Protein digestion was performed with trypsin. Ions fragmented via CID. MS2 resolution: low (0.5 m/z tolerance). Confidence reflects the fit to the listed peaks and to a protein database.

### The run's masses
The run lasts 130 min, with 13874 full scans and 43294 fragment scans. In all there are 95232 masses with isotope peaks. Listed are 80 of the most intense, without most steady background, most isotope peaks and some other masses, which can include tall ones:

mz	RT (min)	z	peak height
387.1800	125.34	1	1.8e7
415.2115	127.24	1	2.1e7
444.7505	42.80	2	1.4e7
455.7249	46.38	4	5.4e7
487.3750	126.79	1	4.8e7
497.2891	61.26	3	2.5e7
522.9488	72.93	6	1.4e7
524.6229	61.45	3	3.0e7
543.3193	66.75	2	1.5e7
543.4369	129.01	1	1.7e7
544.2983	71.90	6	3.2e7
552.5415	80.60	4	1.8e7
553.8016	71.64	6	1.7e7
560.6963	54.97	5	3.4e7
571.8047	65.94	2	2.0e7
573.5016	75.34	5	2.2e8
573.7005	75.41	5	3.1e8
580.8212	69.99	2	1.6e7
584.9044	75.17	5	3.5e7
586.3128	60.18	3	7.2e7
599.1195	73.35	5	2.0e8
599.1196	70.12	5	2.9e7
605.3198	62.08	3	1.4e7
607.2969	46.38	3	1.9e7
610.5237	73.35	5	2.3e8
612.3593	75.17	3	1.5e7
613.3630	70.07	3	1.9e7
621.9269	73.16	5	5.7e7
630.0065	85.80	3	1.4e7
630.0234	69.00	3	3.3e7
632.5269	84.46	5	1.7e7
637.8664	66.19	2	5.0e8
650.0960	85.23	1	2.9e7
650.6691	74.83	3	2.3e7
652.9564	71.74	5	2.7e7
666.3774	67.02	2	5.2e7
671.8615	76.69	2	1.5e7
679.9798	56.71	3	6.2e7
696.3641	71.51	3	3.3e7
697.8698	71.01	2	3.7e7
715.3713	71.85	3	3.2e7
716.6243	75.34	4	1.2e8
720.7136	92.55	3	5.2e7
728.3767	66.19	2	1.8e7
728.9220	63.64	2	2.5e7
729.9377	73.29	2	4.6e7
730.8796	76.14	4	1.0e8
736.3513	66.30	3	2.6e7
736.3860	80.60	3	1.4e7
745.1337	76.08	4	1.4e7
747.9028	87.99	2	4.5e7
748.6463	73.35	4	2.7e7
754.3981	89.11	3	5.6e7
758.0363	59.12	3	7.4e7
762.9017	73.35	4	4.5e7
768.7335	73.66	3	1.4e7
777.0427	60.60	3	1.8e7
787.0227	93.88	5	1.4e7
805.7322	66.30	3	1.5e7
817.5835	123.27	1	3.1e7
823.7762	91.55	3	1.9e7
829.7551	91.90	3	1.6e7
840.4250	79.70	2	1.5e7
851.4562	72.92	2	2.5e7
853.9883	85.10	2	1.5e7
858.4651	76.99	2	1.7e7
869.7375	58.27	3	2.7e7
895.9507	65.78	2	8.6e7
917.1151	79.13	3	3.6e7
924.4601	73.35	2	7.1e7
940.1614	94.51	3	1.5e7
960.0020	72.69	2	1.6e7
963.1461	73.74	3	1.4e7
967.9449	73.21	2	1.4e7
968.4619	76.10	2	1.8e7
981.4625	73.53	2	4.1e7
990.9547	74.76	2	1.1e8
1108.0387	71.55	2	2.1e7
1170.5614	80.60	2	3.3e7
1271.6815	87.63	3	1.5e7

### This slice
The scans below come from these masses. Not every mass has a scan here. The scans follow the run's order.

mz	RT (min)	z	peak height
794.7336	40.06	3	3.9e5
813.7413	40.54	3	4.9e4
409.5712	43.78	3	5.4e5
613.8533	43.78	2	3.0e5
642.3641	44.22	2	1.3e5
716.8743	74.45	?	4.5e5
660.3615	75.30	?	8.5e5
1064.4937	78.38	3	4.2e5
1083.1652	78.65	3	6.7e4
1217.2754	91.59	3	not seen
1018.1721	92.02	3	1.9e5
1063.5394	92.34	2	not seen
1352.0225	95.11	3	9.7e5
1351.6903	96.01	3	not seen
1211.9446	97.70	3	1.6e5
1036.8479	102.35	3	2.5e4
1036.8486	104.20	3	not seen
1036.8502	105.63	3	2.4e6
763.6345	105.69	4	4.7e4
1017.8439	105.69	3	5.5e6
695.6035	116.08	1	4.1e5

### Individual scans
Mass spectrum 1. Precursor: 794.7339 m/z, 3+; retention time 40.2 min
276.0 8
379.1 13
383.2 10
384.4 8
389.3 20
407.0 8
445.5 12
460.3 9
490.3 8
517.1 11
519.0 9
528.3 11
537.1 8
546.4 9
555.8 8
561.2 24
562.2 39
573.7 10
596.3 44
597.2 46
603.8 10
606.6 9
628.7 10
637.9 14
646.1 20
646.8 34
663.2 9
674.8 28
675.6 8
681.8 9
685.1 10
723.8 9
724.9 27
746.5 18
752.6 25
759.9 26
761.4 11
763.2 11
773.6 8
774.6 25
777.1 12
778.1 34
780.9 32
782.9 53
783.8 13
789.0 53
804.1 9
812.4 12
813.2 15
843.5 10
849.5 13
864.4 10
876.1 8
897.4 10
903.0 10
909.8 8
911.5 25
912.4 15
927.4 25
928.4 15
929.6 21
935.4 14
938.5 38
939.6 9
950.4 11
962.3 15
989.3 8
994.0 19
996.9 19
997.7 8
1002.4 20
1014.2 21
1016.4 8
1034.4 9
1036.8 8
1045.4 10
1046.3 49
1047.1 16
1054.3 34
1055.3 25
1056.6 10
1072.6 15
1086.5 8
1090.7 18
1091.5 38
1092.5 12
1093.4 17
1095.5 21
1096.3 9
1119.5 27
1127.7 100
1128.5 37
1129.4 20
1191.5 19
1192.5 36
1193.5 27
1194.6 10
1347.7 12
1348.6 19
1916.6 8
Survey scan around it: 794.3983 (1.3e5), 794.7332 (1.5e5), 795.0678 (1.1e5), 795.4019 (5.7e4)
First choice: KM[+15.9949]NLESSERTVSDLTASLQEK
Probability: 0.98
Interpreted peaks: 517.1 (y4+) | 546.4 (y10++ or b9++) | 597.2 (b10++) | 804.1 (b14++) | 876.1 (y16++) | 935.4 (b8+) | 996.9 (y18++) | 1054.3 (y19++ or b19++) | 1091.5 (y10+ or b9+) | 1127.7 (y20++) | 1192.5 (b10+) | 1193.5 (b10+ isotope)

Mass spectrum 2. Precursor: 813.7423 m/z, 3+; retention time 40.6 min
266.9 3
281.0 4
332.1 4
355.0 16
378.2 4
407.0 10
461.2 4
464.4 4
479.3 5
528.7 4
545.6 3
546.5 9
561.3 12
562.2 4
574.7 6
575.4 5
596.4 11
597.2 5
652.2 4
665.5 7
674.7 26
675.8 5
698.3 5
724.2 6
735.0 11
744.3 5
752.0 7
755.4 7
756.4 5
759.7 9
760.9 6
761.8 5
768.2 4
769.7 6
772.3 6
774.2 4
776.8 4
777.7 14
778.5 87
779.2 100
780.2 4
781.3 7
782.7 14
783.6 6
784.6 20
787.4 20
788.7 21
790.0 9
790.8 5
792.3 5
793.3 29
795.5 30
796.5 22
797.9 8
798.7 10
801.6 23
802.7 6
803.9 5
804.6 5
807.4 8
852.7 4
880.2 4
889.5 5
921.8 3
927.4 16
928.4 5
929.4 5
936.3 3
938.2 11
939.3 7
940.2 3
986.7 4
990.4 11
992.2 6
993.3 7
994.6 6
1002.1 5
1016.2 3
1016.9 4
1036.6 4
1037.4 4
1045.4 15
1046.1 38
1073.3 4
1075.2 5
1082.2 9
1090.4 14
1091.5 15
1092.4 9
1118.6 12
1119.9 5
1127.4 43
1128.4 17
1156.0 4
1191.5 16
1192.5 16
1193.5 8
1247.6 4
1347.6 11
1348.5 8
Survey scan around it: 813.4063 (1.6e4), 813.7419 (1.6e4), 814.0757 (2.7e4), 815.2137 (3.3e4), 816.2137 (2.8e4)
First choice: unidentified

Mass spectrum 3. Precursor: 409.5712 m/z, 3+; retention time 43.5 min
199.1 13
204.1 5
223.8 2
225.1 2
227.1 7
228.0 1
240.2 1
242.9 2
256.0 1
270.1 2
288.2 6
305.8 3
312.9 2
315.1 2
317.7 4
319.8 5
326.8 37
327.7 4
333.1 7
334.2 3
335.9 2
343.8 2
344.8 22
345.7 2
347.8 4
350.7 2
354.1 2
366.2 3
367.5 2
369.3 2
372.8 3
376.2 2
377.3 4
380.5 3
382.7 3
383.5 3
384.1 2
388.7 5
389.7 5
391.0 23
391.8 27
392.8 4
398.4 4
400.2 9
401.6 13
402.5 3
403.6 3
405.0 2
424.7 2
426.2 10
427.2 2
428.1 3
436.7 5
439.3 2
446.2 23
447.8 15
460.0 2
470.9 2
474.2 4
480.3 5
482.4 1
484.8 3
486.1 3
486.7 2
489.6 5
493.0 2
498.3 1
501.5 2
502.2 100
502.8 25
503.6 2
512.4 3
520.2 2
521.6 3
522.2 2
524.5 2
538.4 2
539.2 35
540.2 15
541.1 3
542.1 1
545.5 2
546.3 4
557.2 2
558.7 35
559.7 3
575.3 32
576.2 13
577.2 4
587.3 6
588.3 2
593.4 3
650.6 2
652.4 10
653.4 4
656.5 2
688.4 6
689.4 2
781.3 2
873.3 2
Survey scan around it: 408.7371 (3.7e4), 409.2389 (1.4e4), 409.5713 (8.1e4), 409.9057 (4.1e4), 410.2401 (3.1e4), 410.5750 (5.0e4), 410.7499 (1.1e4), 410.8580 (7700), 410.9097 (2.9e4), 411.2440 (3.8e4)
First choice: KEPALLELEGK
Probability: 0.99
Interpreted peaks: 204.1 (y2+) | 270.1 (b5++) | 315.1 (y3-H2O+) | 326.8 (b6++) | 333.1 (y3+) | 344.8 (y6++) | 391.0 (b7++) | 401.6 (y7++) | 426.2 (b4+) | 427.2 (b4+ isotope) | 446.2 (y4+) | 447.8 (b8++) | 539.2 (b5+) | 540.2 (b5+ isotope) | 575.3 (y5+) | 576.2 (y5+ isotope) | 652.4 (b6+) | 653.4 (b6+ isotope) | 688.4 (y6+) | 689.4 (y6+ isotope)

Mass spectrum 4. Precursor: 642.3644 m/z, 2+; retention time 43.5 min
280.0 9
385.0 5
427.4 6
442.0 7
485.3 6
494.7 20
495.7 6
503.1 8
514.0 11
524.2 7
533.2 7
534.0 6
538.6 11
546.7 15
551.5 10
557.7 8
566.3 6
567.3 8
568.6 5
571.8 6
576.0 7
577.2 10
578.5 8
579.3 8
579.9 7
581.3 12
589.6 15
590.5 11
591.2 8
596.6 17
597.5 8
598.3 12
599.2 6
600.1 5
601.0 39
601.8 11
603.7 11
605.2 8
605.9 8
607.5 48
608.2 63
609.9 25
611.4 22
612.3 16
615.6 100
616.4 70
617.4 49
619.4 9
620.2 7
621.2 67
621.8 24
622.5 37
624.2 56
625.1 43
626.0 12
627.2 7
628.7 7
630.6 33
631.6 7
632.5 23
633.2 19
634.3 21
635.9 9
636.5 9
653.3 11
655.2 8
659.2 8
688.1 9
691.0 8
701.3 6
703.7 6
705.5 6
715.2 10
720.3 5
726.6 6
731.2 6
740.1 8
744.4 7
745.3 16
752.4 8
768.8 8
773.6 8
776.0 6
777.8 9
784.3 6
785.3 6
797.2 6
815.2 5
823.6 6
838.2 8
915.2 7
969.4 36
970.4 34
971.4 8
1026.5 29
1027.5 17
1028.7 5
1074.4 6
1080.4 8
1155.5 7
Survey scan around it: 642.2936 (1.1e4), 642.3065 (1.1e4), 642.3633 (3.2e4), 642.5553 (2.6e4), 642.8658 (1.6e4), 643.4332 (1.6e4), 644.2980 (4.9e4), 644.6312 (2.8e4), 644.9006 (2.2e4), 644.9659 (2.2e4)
First choice: not identified

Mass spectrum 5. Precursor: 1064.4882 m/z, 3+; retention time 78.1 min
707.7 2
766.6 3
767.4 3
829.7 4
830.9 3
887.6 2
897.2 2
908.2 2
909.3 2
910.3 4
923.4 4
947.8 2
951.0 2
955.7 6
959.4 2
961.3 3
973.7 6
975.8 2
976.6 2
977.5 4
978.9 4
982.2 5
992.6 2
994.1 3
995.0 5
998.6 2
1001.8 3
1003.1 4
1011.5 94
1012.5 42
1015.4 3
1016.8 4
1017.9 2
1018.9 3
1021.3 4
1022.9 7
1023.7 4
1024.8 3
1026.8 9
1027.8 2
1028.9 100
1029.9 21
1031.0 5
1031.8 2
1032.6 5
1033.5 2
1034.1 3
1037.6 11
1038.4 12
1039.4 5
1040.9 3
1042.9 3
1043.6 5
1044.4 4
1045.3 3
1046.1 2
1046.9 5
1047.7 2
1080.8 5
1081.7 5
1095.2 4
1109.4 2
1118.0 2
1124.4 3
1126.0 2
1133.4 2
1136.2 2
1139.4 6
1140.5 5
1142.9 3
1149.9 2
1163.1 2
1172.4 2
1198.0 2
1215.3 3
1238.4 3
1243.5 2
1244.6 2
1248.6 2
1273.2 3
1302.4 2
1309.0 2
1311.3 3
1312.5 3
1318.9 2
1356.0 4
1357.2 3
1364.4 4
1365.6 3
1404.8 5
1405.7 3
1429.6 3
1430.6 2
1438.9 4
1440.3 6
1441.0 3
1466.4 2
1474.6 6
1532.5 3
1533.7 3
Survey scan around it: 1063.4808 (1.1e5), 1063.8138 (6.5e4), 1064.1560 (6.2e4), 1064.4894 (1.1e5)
First choice: no peptide assigned

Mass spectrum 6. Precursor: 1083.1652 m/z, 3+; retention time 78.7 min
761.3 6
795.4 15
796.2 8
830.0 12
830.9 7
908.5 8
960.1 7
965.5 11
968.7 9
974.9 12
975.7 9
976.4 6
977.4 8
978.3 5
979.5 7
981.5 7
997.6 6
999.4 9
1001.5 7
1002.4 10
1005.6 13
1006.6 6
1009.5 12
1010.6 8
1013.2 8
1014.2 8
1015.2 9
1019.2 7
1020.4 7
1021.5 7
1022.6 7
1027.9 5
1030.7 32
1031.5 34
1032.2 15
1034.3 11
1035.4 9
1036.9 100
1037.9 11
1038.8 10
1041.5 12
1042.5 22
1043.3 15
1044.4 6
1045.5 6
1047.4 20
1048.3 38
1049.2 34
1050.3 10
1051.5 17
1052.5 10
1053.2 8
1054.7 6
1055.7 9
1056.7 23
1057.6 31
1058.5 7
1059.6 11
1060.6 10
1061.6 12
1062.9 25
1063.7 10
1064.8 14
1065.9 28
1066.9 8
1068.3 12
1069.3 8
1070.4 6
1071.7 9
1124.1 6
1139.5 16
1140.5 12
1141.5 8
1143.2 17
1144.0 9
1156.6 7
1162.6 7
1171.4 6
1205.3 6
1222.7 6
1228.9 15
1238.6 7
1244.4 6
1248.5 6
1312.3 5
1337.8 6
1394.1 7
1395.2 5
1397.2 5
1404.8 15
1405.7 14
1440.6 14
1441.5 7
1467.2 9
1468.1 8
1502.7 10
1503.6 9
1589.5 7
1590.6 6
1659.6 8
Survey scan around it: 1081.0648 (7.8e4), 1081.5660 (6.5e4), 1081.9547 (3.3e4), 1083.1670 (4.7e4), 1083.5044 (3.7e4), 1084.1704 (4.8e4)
First choice: [+57.0215]-TPLAGQQFTSRDDDPYC[+57.0215]VAC[+57.0215]FGELFAPK
Probability: 0.55
Interpreted peaks: 795.4 (b14++) | 830.0 (y14++) | 908.5 (y8+) | 1001.5 (b9+) | 1002.4 (y17++) | 1005.6 (b17++) | 1030.7 (y27+++) | 1051.5 (y9-NH3+) | 1052.5 (y9-NH3+ isotope) | 1068.3 (y9+) | 1069.3 (y9+ isotope) | 1124.1 (y19++) | 1139.5 (y10+) | 1140.5 (y10+ isotope) | 1238.6 (y11+) | 1312.3 (y22++) | 1404.8 (y24++) | 1440.6 (y25++) | 1467.2 (b25++) | 1502.7 (b26++)

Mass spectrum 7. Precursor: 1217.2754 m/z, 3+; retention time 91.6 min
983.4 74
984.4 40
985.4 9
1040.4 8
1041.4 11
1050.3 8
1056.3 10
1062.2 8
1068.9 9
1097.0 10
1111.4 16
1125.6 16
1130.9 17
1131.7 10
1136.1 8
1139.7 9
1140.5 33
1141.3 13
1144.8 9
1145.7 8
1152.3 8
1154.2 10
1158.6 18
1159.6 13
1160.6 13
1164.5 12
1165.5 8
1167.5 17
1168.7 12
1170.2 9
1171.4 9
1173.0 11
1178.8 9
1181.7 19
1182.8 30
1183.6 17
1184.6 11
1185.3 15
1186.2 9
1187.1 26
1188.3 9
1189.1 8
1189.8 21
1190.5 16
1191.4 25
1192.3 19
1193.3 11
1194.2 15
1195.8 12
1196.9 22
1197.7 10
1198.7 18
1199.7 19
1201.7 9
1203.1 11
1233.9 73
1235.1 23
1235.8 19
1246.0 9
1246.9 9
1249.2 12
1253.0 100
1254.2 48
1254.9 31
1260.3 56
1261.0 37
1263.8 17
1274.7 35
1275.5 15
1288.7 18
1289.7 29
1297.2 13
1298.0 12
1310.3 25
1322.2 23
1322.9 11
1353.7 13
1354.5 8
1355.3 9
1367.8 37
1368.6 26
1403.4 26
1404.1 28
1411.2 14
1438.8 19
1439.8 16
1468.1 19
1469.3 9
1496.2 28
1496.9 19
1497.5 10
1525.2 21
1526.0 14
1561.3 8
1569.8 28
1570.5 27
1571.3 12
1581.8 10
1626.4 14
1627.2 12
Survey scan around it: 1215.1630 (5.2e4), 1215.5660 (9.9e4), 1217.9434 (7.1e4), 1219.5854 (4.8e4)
First choice: SSIAELNNNIQSVSDTSSVTFQ[+0.9840]YLTLLKDM[+15.9949]WK
Probability: 0.60
Other contenders: SSIAELNNN[+0.9840]IQSVSDTSSVTFQYLTLLKDM[+15.9949]WK - 0.05
Too few site-determining ions to place the modification firmly.
Interpreted peaks, taking the likeliest candidate: 1097.0 (y18++) | 1140.5 (y19++) | 1233.9 (y21++) | 1411.2 (y24++) | 1581.8 (y27++)

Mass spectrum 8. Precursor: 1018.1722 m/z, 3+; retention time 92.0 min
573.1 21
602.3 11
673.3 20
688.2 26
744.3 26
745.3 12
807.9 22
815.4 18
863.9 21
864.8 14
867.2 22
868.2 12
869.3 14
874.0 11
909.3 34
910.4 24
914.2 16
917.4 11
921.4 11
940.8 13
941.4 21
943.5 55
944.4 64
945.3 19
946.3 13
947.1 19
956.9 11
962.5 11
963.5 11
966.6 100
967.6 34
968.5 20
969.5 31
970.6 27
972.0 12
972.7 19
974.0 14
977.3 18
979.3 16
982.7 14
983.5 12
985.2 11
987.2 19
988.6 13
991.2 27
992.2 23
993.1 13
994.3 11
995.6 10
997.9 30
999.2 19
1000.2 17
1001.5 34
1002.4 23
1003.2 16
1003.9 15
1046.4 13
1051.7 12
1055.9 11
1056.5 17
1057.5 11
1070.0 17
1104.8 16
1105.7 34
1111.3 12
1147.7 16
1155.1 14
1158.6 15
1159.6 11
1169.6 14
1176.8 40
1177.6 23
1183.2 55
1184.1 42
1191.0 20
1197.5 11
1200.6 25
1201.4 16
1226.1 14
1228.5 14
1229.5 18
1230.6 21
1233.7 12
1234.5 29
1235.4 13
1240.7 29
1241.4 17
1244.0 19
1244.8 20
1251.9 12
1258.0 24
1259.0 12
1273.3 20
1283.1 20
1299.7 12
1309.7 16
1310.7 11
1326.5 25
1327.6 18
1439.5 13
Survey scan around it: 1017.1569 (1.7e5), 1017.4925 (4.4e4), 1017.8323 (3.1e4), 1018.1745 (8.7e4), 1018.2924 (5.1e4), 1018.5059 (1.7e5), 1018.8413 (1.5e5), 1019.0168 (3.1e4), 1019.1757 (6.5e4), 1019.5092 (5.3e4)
First choice: GTEWVDPEDPTVIAEN[+0.9840]ELLGAAAAIEAAAK
Probability: 0.70
Interpreted peaks: 573.1 (b5+) | 602.3 (y6+) | 673.3 (y7+) | 688.2 (b6+) | 744.3 (y8+) | 745.3 (y8+ isotope) | 815.4 (y9+) | 863.9 (y18++) | 943.5 (y11+) | 999.2 (b18++) | 1056.5 (y12+) | 1057.5 (y12+ isotope) | 1070.0 (y22++) | 1155.1 (b22++) | 1169.6 (y13+) | 1183.2 (y24++) | 1226.1 (b24++) | 1240.7 (y25++) | 1326.5 (b12+) | 1327.6 (b12+ isotope) | 1439.5 (b13+)

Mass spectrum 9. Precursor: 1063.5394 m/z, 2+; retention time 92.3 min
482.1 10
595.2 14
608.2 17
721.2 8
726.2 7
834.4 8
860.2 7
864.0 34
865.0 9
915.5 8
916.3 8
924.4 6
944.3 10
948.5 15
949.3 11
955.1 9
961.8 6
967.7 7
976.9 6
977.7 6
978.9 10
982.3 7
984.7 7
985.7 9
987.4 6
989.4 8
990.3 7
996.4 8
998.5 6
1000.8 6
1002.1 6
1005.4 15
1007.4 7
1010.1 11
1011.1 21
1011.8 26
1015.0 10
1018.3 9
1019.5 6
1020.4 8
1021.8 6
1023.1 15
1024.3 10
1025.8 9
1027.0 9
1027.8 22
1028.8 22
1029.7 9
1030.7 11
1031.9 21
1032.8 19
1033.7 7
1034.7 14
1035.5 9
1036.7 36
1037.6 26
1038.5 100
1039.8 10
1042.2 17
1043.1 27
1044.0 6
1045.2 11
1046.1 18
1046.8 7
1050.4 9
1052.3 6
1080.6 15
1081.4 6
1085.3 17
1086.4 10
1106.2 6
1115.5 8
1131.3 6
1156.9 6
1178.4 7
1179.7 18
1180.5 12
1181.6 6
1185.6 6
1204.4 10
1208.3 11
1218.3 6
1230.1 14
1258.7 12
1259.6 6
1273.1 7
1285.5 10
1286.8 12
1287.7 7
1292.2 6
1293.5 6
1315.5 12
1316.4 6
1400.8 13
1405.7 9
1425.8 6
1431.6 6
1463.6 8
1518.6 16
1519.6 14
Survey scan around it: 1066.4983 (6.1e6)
First choice: [-17.0265]-QQLELMDTVHNLISLC[+57.0215]TK
Probability: 0.90
Interpreted peaks: 482.1 (b4+) | 595.2 (b5+) | 608.2 (y5+) | 721.2 (y6+) | 726.2 (b6+) | 834.4 (y7+) | 924.4 (b8-H2O+) | 948.5 (y8+) | 949.3 (y8+ isotope) | 1085.3 (y9+) | 1086.4 (y9+ isotope) | 1178.4 (b10+) | 1285.5 (y11+) | 1400.8 (y12+) | 1405.7 (b12+) | 1518.6 (b13+) | 1519.6 (b13+ isotope)

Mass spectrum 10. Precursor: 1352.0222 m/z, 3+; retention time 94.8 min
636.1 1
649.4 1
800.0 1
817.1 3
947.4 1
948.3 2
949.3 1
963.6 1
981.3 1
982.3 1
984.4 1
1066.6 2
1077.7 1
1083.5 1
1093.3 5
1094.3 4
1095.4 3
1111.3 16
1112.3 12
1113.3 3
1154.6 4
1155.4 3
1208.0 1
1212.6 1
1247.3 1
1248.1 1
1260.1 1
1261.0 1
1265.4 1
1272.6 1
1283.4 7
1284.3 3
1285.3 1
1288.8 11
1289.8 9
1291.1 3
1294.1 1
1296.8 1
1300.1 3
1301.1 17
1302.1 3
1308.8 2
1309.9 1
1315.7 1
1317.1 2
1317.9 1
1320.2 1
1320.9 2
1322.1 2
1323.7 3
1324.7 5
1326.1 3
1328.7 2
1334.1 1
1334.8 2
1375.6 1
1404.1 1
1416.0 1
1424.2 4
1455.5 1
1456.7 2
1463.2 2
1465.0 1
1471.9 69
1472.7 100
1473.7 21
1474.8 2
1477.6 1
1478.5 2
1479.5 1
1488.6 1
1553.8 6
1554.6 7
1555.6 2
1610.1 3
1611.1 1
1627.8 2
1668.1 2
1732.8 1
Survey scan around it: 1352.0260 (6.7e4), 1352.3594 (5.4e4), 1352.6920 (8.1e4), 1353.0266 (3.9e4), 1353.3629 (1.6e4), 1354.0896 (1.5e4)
First choice: SDLFQEDLYPPTAGPDPALTAEEWLGGRDAGPLLISLK isolated at M+1
Probability: 0.50
Interpreted peaks: 1093.3 (b9-H2O+) | 1111.3 (b9+) | 1112.3 (b9+ isotope) | 1288.8 (y25++) | 1471.9 (y29++) | 1610.1 (y31++)

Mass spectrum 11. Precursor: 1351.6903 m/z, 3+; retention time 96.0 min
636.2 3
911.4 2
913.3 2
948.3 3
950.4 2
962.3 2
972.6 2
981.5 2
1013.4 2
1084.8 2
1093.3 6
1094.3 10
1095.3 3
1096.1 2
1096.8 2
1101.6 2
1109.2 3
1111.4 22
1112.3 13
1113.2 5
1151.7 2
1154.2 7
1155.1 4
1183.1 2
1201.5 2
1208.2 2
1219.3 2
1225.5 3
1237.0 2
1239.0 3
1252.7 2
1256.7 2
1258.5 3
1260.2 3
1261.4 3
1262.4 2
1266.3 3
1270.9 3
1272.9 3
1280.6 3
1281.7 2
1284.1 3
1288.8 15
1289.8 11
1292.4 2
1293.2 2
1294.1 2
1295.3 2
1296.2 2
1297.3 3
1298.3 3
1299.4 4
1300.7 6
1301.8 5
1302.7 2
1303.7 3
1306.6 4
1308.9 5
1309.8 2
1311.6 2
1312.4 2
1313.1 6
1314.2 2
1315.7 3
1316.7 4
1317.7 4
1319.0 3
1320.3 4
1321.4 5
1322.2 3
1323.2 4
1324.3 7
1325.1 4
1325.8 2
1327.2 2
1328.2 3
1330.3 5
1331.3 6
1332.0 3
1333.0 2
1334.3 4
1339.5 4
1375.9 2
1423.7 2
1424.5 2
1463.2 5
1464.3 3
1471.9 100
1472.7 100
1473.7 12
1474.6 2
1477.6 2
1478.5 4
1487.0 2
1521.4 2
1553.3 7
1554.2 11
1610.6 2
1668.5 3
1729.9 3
First choice: SDLFQEDLYPPTAGPDPALTAEEWLGGRDAGPLLISLK
Probability: 0.90
Interpreted peaks: 1094.3 (b9-NH3+) | 1095.3 (b9-NH3+ isotope) | 1111.4 (b9+) | 1112.3 (b9+ isotope) | 1288.8 (y25++) | 1471.9 (y29++) | 1477.6 (b13+)

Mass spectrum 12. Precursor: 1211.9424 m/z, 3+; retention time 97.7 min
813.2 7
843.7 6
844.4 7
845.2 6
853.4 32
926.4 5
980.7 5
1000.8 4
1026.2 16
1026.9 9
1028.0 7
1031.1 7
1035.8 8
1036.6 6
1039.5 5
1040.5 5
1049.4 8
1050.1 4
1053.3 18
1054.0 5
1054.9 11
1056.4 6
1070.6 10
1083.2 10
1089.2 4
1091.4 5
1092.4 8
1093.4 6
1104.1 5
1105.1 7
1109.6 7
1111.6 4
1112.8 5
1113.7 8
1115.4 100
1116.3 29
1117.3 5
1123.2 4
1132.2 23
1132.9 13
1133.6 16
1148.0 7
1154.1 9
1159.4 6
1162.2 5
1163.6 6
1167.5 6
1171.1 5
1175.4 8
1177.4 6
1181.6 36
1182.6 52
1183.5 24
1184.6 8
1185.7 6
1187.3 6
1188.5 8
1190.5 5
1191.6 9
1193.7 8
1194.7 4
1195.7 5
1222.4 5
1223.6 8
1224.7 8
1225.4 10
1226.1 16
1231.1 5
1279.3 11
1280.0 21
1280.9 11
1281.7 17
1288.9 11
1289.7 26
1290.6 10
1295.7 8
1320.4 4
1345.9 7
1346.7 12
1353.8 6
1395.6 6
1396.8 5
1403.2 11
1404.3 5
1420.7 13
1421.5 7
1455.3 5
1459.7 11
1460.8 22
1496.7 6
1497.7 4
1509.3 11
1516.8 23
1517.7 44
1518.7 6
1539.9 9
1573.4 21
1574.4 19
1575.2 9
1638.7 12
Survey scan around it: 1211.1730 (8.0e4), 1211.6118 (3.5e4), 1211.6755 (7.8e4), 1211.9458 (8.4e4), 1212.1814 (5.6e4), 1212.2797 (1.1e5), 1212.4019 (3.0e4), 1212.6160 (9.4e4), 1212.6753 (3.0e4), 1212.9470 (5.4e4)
First choice: SSIAELNNNIQSVSDTSSVTFQYLTLLKDMWK isolated at M+1
Probability: 0.85
Interpreted peaks: 1031.1 (y17++) | 1039.5 (b10-NH3+) | 1049.4 (y27+++) | 1092.4 (y28+++) | 1132.2 (y19++) | 1181.6 (y20++) | 1182.6 (y31+++) | 1225.4 (y21++) | 1345.9 (y23++) | 1420.7 (y11-H2O+) | 1421.5 (y11-H2O+ isotope) | 1459.7 (y25++) | 1516.8 (y26++) | 1573.4 (y27++)

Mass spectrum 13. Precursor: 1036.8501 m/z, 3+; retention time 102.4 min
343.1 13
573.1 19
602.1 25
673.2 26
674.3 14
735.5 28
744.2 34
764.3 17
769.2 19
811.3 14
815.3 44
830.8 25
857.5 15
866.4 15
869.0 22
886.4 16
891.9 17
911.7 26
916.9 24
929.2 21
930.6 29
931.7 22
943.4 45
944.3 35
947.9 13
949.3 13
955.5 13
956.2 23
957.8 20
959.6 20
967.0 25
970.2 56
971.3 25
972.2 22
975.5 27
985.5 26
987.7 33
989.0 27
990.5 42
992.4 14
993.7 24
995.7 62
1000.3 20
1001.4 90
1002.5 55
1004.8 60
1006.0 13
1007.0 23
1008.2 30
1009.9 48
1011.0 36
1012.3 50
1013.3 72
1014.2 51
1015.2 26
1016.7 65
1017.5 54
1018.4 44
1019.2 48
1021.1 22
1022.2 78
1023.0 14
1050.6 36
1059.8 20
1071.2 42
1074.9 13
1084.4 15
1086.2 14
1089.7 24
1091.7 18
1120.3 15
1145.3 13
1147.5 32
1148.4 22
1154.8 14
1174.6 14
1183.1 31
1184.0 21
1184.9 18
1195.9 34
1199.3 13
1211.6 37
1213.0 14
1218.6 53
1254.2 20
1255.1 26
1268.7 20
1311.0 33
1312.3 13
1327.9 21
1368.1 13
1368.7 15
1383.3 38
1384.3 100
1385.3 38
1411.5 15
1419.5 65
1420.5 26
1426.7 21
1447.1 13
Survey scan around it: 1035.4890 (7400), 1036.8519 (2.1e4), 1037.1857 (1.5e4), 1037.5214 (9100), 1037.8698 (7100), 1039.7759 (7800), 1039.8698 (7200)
First choice: [+57.0215]-GTEWVDPEDPTVIAENELLGAAAAIEAAAK
Probability: 0.30
Interpreted peaks: 343.1 (y4-NH3+) | 602.1 (y6+) | 673.2 (y7+) | 674.3 (y7+ isotope) | 744.2 (y8+) | 815.3 (y9+) | 886.4 (y10+) | 943.4 (y11+) | 970.2 (b17++) | 1012.3 (y21++) | 1086.2 (b9+) | 1147.5 (b21++) | 1183.1 (b22++ or y24++) | 1218.6 (b23++) | 1254.2 (b24++) | 1311.0 (b25++) | 1383.3 (b12+) | 1447.1 (y28++)

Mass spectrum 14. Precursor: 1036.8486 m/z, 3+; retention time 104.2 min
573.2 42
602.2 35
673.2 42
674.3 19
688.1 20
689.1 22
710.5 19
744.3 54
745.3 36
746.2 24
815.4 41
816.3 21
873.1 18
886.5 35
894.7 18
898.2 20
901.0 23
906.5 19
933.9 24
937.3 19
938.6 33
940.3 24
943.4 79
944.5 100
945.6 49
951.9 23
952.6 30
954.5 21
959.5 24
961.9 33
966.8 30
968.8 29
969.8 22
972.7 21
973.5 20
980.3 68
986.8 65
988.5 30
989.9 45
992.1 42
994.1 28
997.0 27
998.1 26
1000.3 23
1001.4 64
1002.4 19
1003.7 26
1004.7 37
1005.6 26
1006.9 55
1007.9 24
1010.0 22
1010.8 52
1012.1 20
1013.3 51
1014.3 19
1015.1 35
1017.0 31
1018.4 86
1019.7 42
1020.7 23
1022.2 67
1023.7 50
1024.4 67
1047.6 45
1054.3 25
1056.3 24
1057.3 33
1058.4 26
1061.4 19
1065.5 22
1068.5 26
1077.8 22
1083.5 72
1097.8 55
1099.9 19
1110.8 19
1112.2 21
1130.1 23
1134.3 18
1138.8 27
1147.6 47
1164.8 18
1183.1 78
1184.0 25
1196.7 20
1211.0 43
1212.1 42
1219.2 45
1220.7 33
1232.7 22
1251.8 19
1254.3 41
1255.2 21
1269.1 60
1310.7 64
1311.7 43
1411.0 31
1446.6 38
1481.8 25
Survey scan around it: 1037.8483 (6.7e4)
First choice: [+57.0215]-GTEWVDPEDPTVIAENELLGAAAAIEAAAK
Probability: 0.25
Interpreted peaks: 602.2 (y6+) | 673.2 (y7+) | 674.3 (y7+ isotope) | 744.3 (y8+) | 815.4 (y9+) | 816.3 (y9+ isotope) | 886.5 (y10+) | 943.4 (y11+) | 1012.1 (y21++) | 1056.3 (y12+) | 1083.5 (b19++) | 1112.2 (b20++) | 1134.3 (y23++) | 1147.6 (b21++) | 1183.1 (b22++ or y24++) | 1254.3 (b24++) | 1310.7 (b25++) | 1411.0 (b27++) | 1481.8 (b29++)

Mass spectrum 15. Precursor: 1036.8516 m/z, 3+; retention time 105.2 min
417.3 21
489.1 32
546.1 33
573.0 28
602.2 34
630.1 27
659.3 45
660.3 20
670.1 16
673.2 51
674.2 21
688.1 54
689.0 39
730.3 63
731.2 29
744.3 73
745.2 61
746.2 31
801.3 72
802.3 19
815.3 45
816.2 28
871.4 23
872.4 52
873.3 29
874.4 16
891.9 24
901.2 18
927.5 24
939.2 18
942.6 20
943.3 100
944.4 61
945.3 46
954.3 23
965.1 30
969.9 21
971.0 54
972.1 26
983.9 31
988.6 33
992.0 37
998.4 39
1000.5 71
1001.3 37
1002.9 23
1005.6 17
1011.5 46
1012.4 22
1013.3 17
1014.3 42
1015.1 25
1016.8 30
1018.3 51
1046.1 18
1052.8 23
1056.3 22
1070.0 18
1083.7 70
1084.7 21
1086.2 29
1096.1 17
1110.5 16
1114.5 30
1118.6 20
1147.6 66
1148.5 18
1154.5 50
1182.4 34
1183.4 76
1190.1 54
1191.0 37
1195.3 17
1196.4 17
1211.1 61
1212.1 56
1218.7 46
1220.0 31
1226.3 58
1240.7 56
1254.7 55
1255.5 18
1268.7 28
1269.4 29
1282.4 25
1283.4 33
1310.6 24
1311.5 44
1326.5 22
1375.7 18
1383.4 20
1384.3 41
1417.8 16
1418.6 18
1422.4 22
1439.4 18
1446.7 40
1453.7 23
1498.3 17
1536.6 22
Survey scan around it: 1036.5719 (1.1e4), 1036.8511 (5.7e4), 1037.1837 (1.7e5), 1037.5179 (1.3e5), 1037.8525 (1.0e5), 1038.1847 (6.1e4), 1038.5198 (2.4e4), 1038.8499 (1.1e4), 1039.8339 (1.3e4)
First choice: GTEWVDPEDPTVIAENELLGAAAAIE[+57.0215]AAAK
Probability: 0.20
Other contenders: GTEWVDPEDPTVIAENELLGAAAAIEAAAK[+57.0215] - 0.10
Too few site-determining ions to place the modification firmly.
Interpreted peaks, taking the likeliest candidate: 546.1 (y5+) | 659.3 (y6+) | 660.3 (y6+ isotope) | 670.1 (b6-H2O+) | 688.1 (b6+) | 730.3 (y7+) | 731.2 (y7+ isotope) | 801.3 (y8+) | 802.3 (y8+ isotope) | 872.4 (y9+) | 873.3 (y9+ isotope) | 891.9 (y18++) | 943.3 (y10+) | 944.4 (y10+ isotope) | 992.0 (y20++) | 998.4 (b18++) | 1000.5 (y11+) | 1001.3 (y11+ isotope) | 1083.7 (b20++) | 1154.5 (b22++) | 1190.1 (b23++) | 1211.1 (y24++) | 1268.7 (y25++) | 1326.5 (b12+)

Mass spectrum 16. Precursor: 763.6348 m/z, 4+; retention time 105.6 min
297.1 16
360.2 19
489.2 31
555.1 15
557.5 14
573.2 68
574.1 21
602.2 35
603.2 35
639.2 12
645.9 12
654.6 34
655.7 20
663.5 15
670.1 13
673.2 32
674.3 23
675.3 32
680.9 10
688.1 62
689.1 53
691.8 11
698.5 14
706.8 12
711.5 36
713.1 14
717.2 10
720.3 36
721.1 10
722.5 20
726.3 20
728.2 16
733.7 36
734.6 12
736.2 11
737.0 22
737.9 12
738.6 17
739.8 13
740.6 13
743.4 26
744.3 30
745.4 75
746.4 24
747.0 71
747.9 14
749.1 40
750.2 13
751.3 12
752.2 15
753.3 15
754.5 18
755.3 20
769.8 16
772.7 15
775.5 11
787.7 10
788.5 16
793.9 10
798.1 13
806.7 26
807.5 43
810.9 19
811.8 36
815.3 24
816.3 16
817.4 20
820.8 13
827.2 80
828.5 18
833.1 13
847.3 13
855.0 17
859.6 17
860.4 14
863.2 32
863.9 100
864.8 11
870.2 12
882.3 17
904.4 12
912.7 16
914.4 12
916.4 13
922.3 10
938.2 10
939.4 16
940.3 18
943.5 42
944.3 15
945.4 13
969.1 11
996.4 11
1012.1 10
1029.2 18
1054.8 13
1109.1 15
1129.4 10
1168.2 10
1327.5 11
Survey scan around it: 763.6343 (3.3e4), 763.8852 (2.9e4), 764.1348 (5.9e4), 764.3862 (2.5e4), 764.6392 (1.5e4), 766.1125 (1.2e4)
First choice: GTEWVDPEDPTVIAENELLGAAAAIEAAAK
Probability: 0.99
Interpreted peaks: 360.2 (y4+) | 489.2 (y5+) | 573.2 (b5+) | 574.1 (b5+ isotope) | 602.2 (y6+) | 670.1 (b6-H2O+) | 673.2 (y7+) | 688.1 (b6+) | 706.8 (y15++) | 726.3 (y8-H2O+) | 744.3 (y8+) | 815.3 (y9+) | 816.3 (y9+ isotope) | 863.9 (y18++) | 914.4 (b8+) | 943.5 (y11+) | 944.3 (y11+ isotope) | 1012.1 (y21++)

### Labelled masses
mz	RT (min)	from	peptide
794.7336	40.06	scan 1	KM[+15.9949]NLESSERTVSDLTASLQEK
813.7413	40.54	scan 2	no label
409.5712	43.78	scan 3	KEPALLELEGK
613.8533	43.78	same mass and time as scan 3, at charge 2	KEPALLELEGK
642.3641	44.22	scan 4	no label
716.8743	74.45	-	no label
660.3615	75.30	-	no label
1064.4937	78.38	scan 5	no label
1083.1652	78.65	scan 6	[+57.0215]-TPLAGQQFTSRDDDPYC[+57.0215]VAC[+57.0215]FGELFAPK (uncertain)
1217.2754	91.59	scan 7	SSIAELNNNIQSVSDTSSVTFQ[+0.9840]YLTLLKDM[+15.9949]WK (uncertain)
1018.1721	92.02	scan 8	GTEWVDPEDPTVIAEN[+0.9840]ELLGAAAAIEAAAK (uncertain)
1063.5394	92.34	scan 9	[-17.0265]-QQLELMDTVHNLISLC[+57.0215]TK
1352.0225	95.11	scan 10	SDLFQEDLYPPTAGPDPALTAEEWLGGRDAGPLLISLK isolated at M+1 (uncertain)
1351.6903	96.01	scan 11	SDLFQEDLYPPTAGPDPALTAEEWLGGRDAGPLLISLK
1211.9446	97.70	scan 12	SSIAELNNNIQSVSDTSSVTFQYLTLLKDMWK isolated at M+1
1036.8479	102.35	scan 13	[+57.0215]-GTEWVDPEDPTVIAENELLGAAAAIEAAAK (only a guess)
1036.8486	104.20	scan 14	[+57.0215]-GTEWVDPEDPTVIAENELLGAAAAIEAAAK (only a guess)
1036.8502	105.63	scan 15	GTEWVDPEDPTVIAENELLGAAAAIE[+57.0215]AAAK (only a guess)
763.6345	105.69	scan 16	GTEWVDPEDPTVIAENELLGAAAAIEAAAK
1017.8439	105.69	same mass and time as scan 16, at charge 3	GTEWVDPEDPTVIAENELLGAAAAIEAAAK
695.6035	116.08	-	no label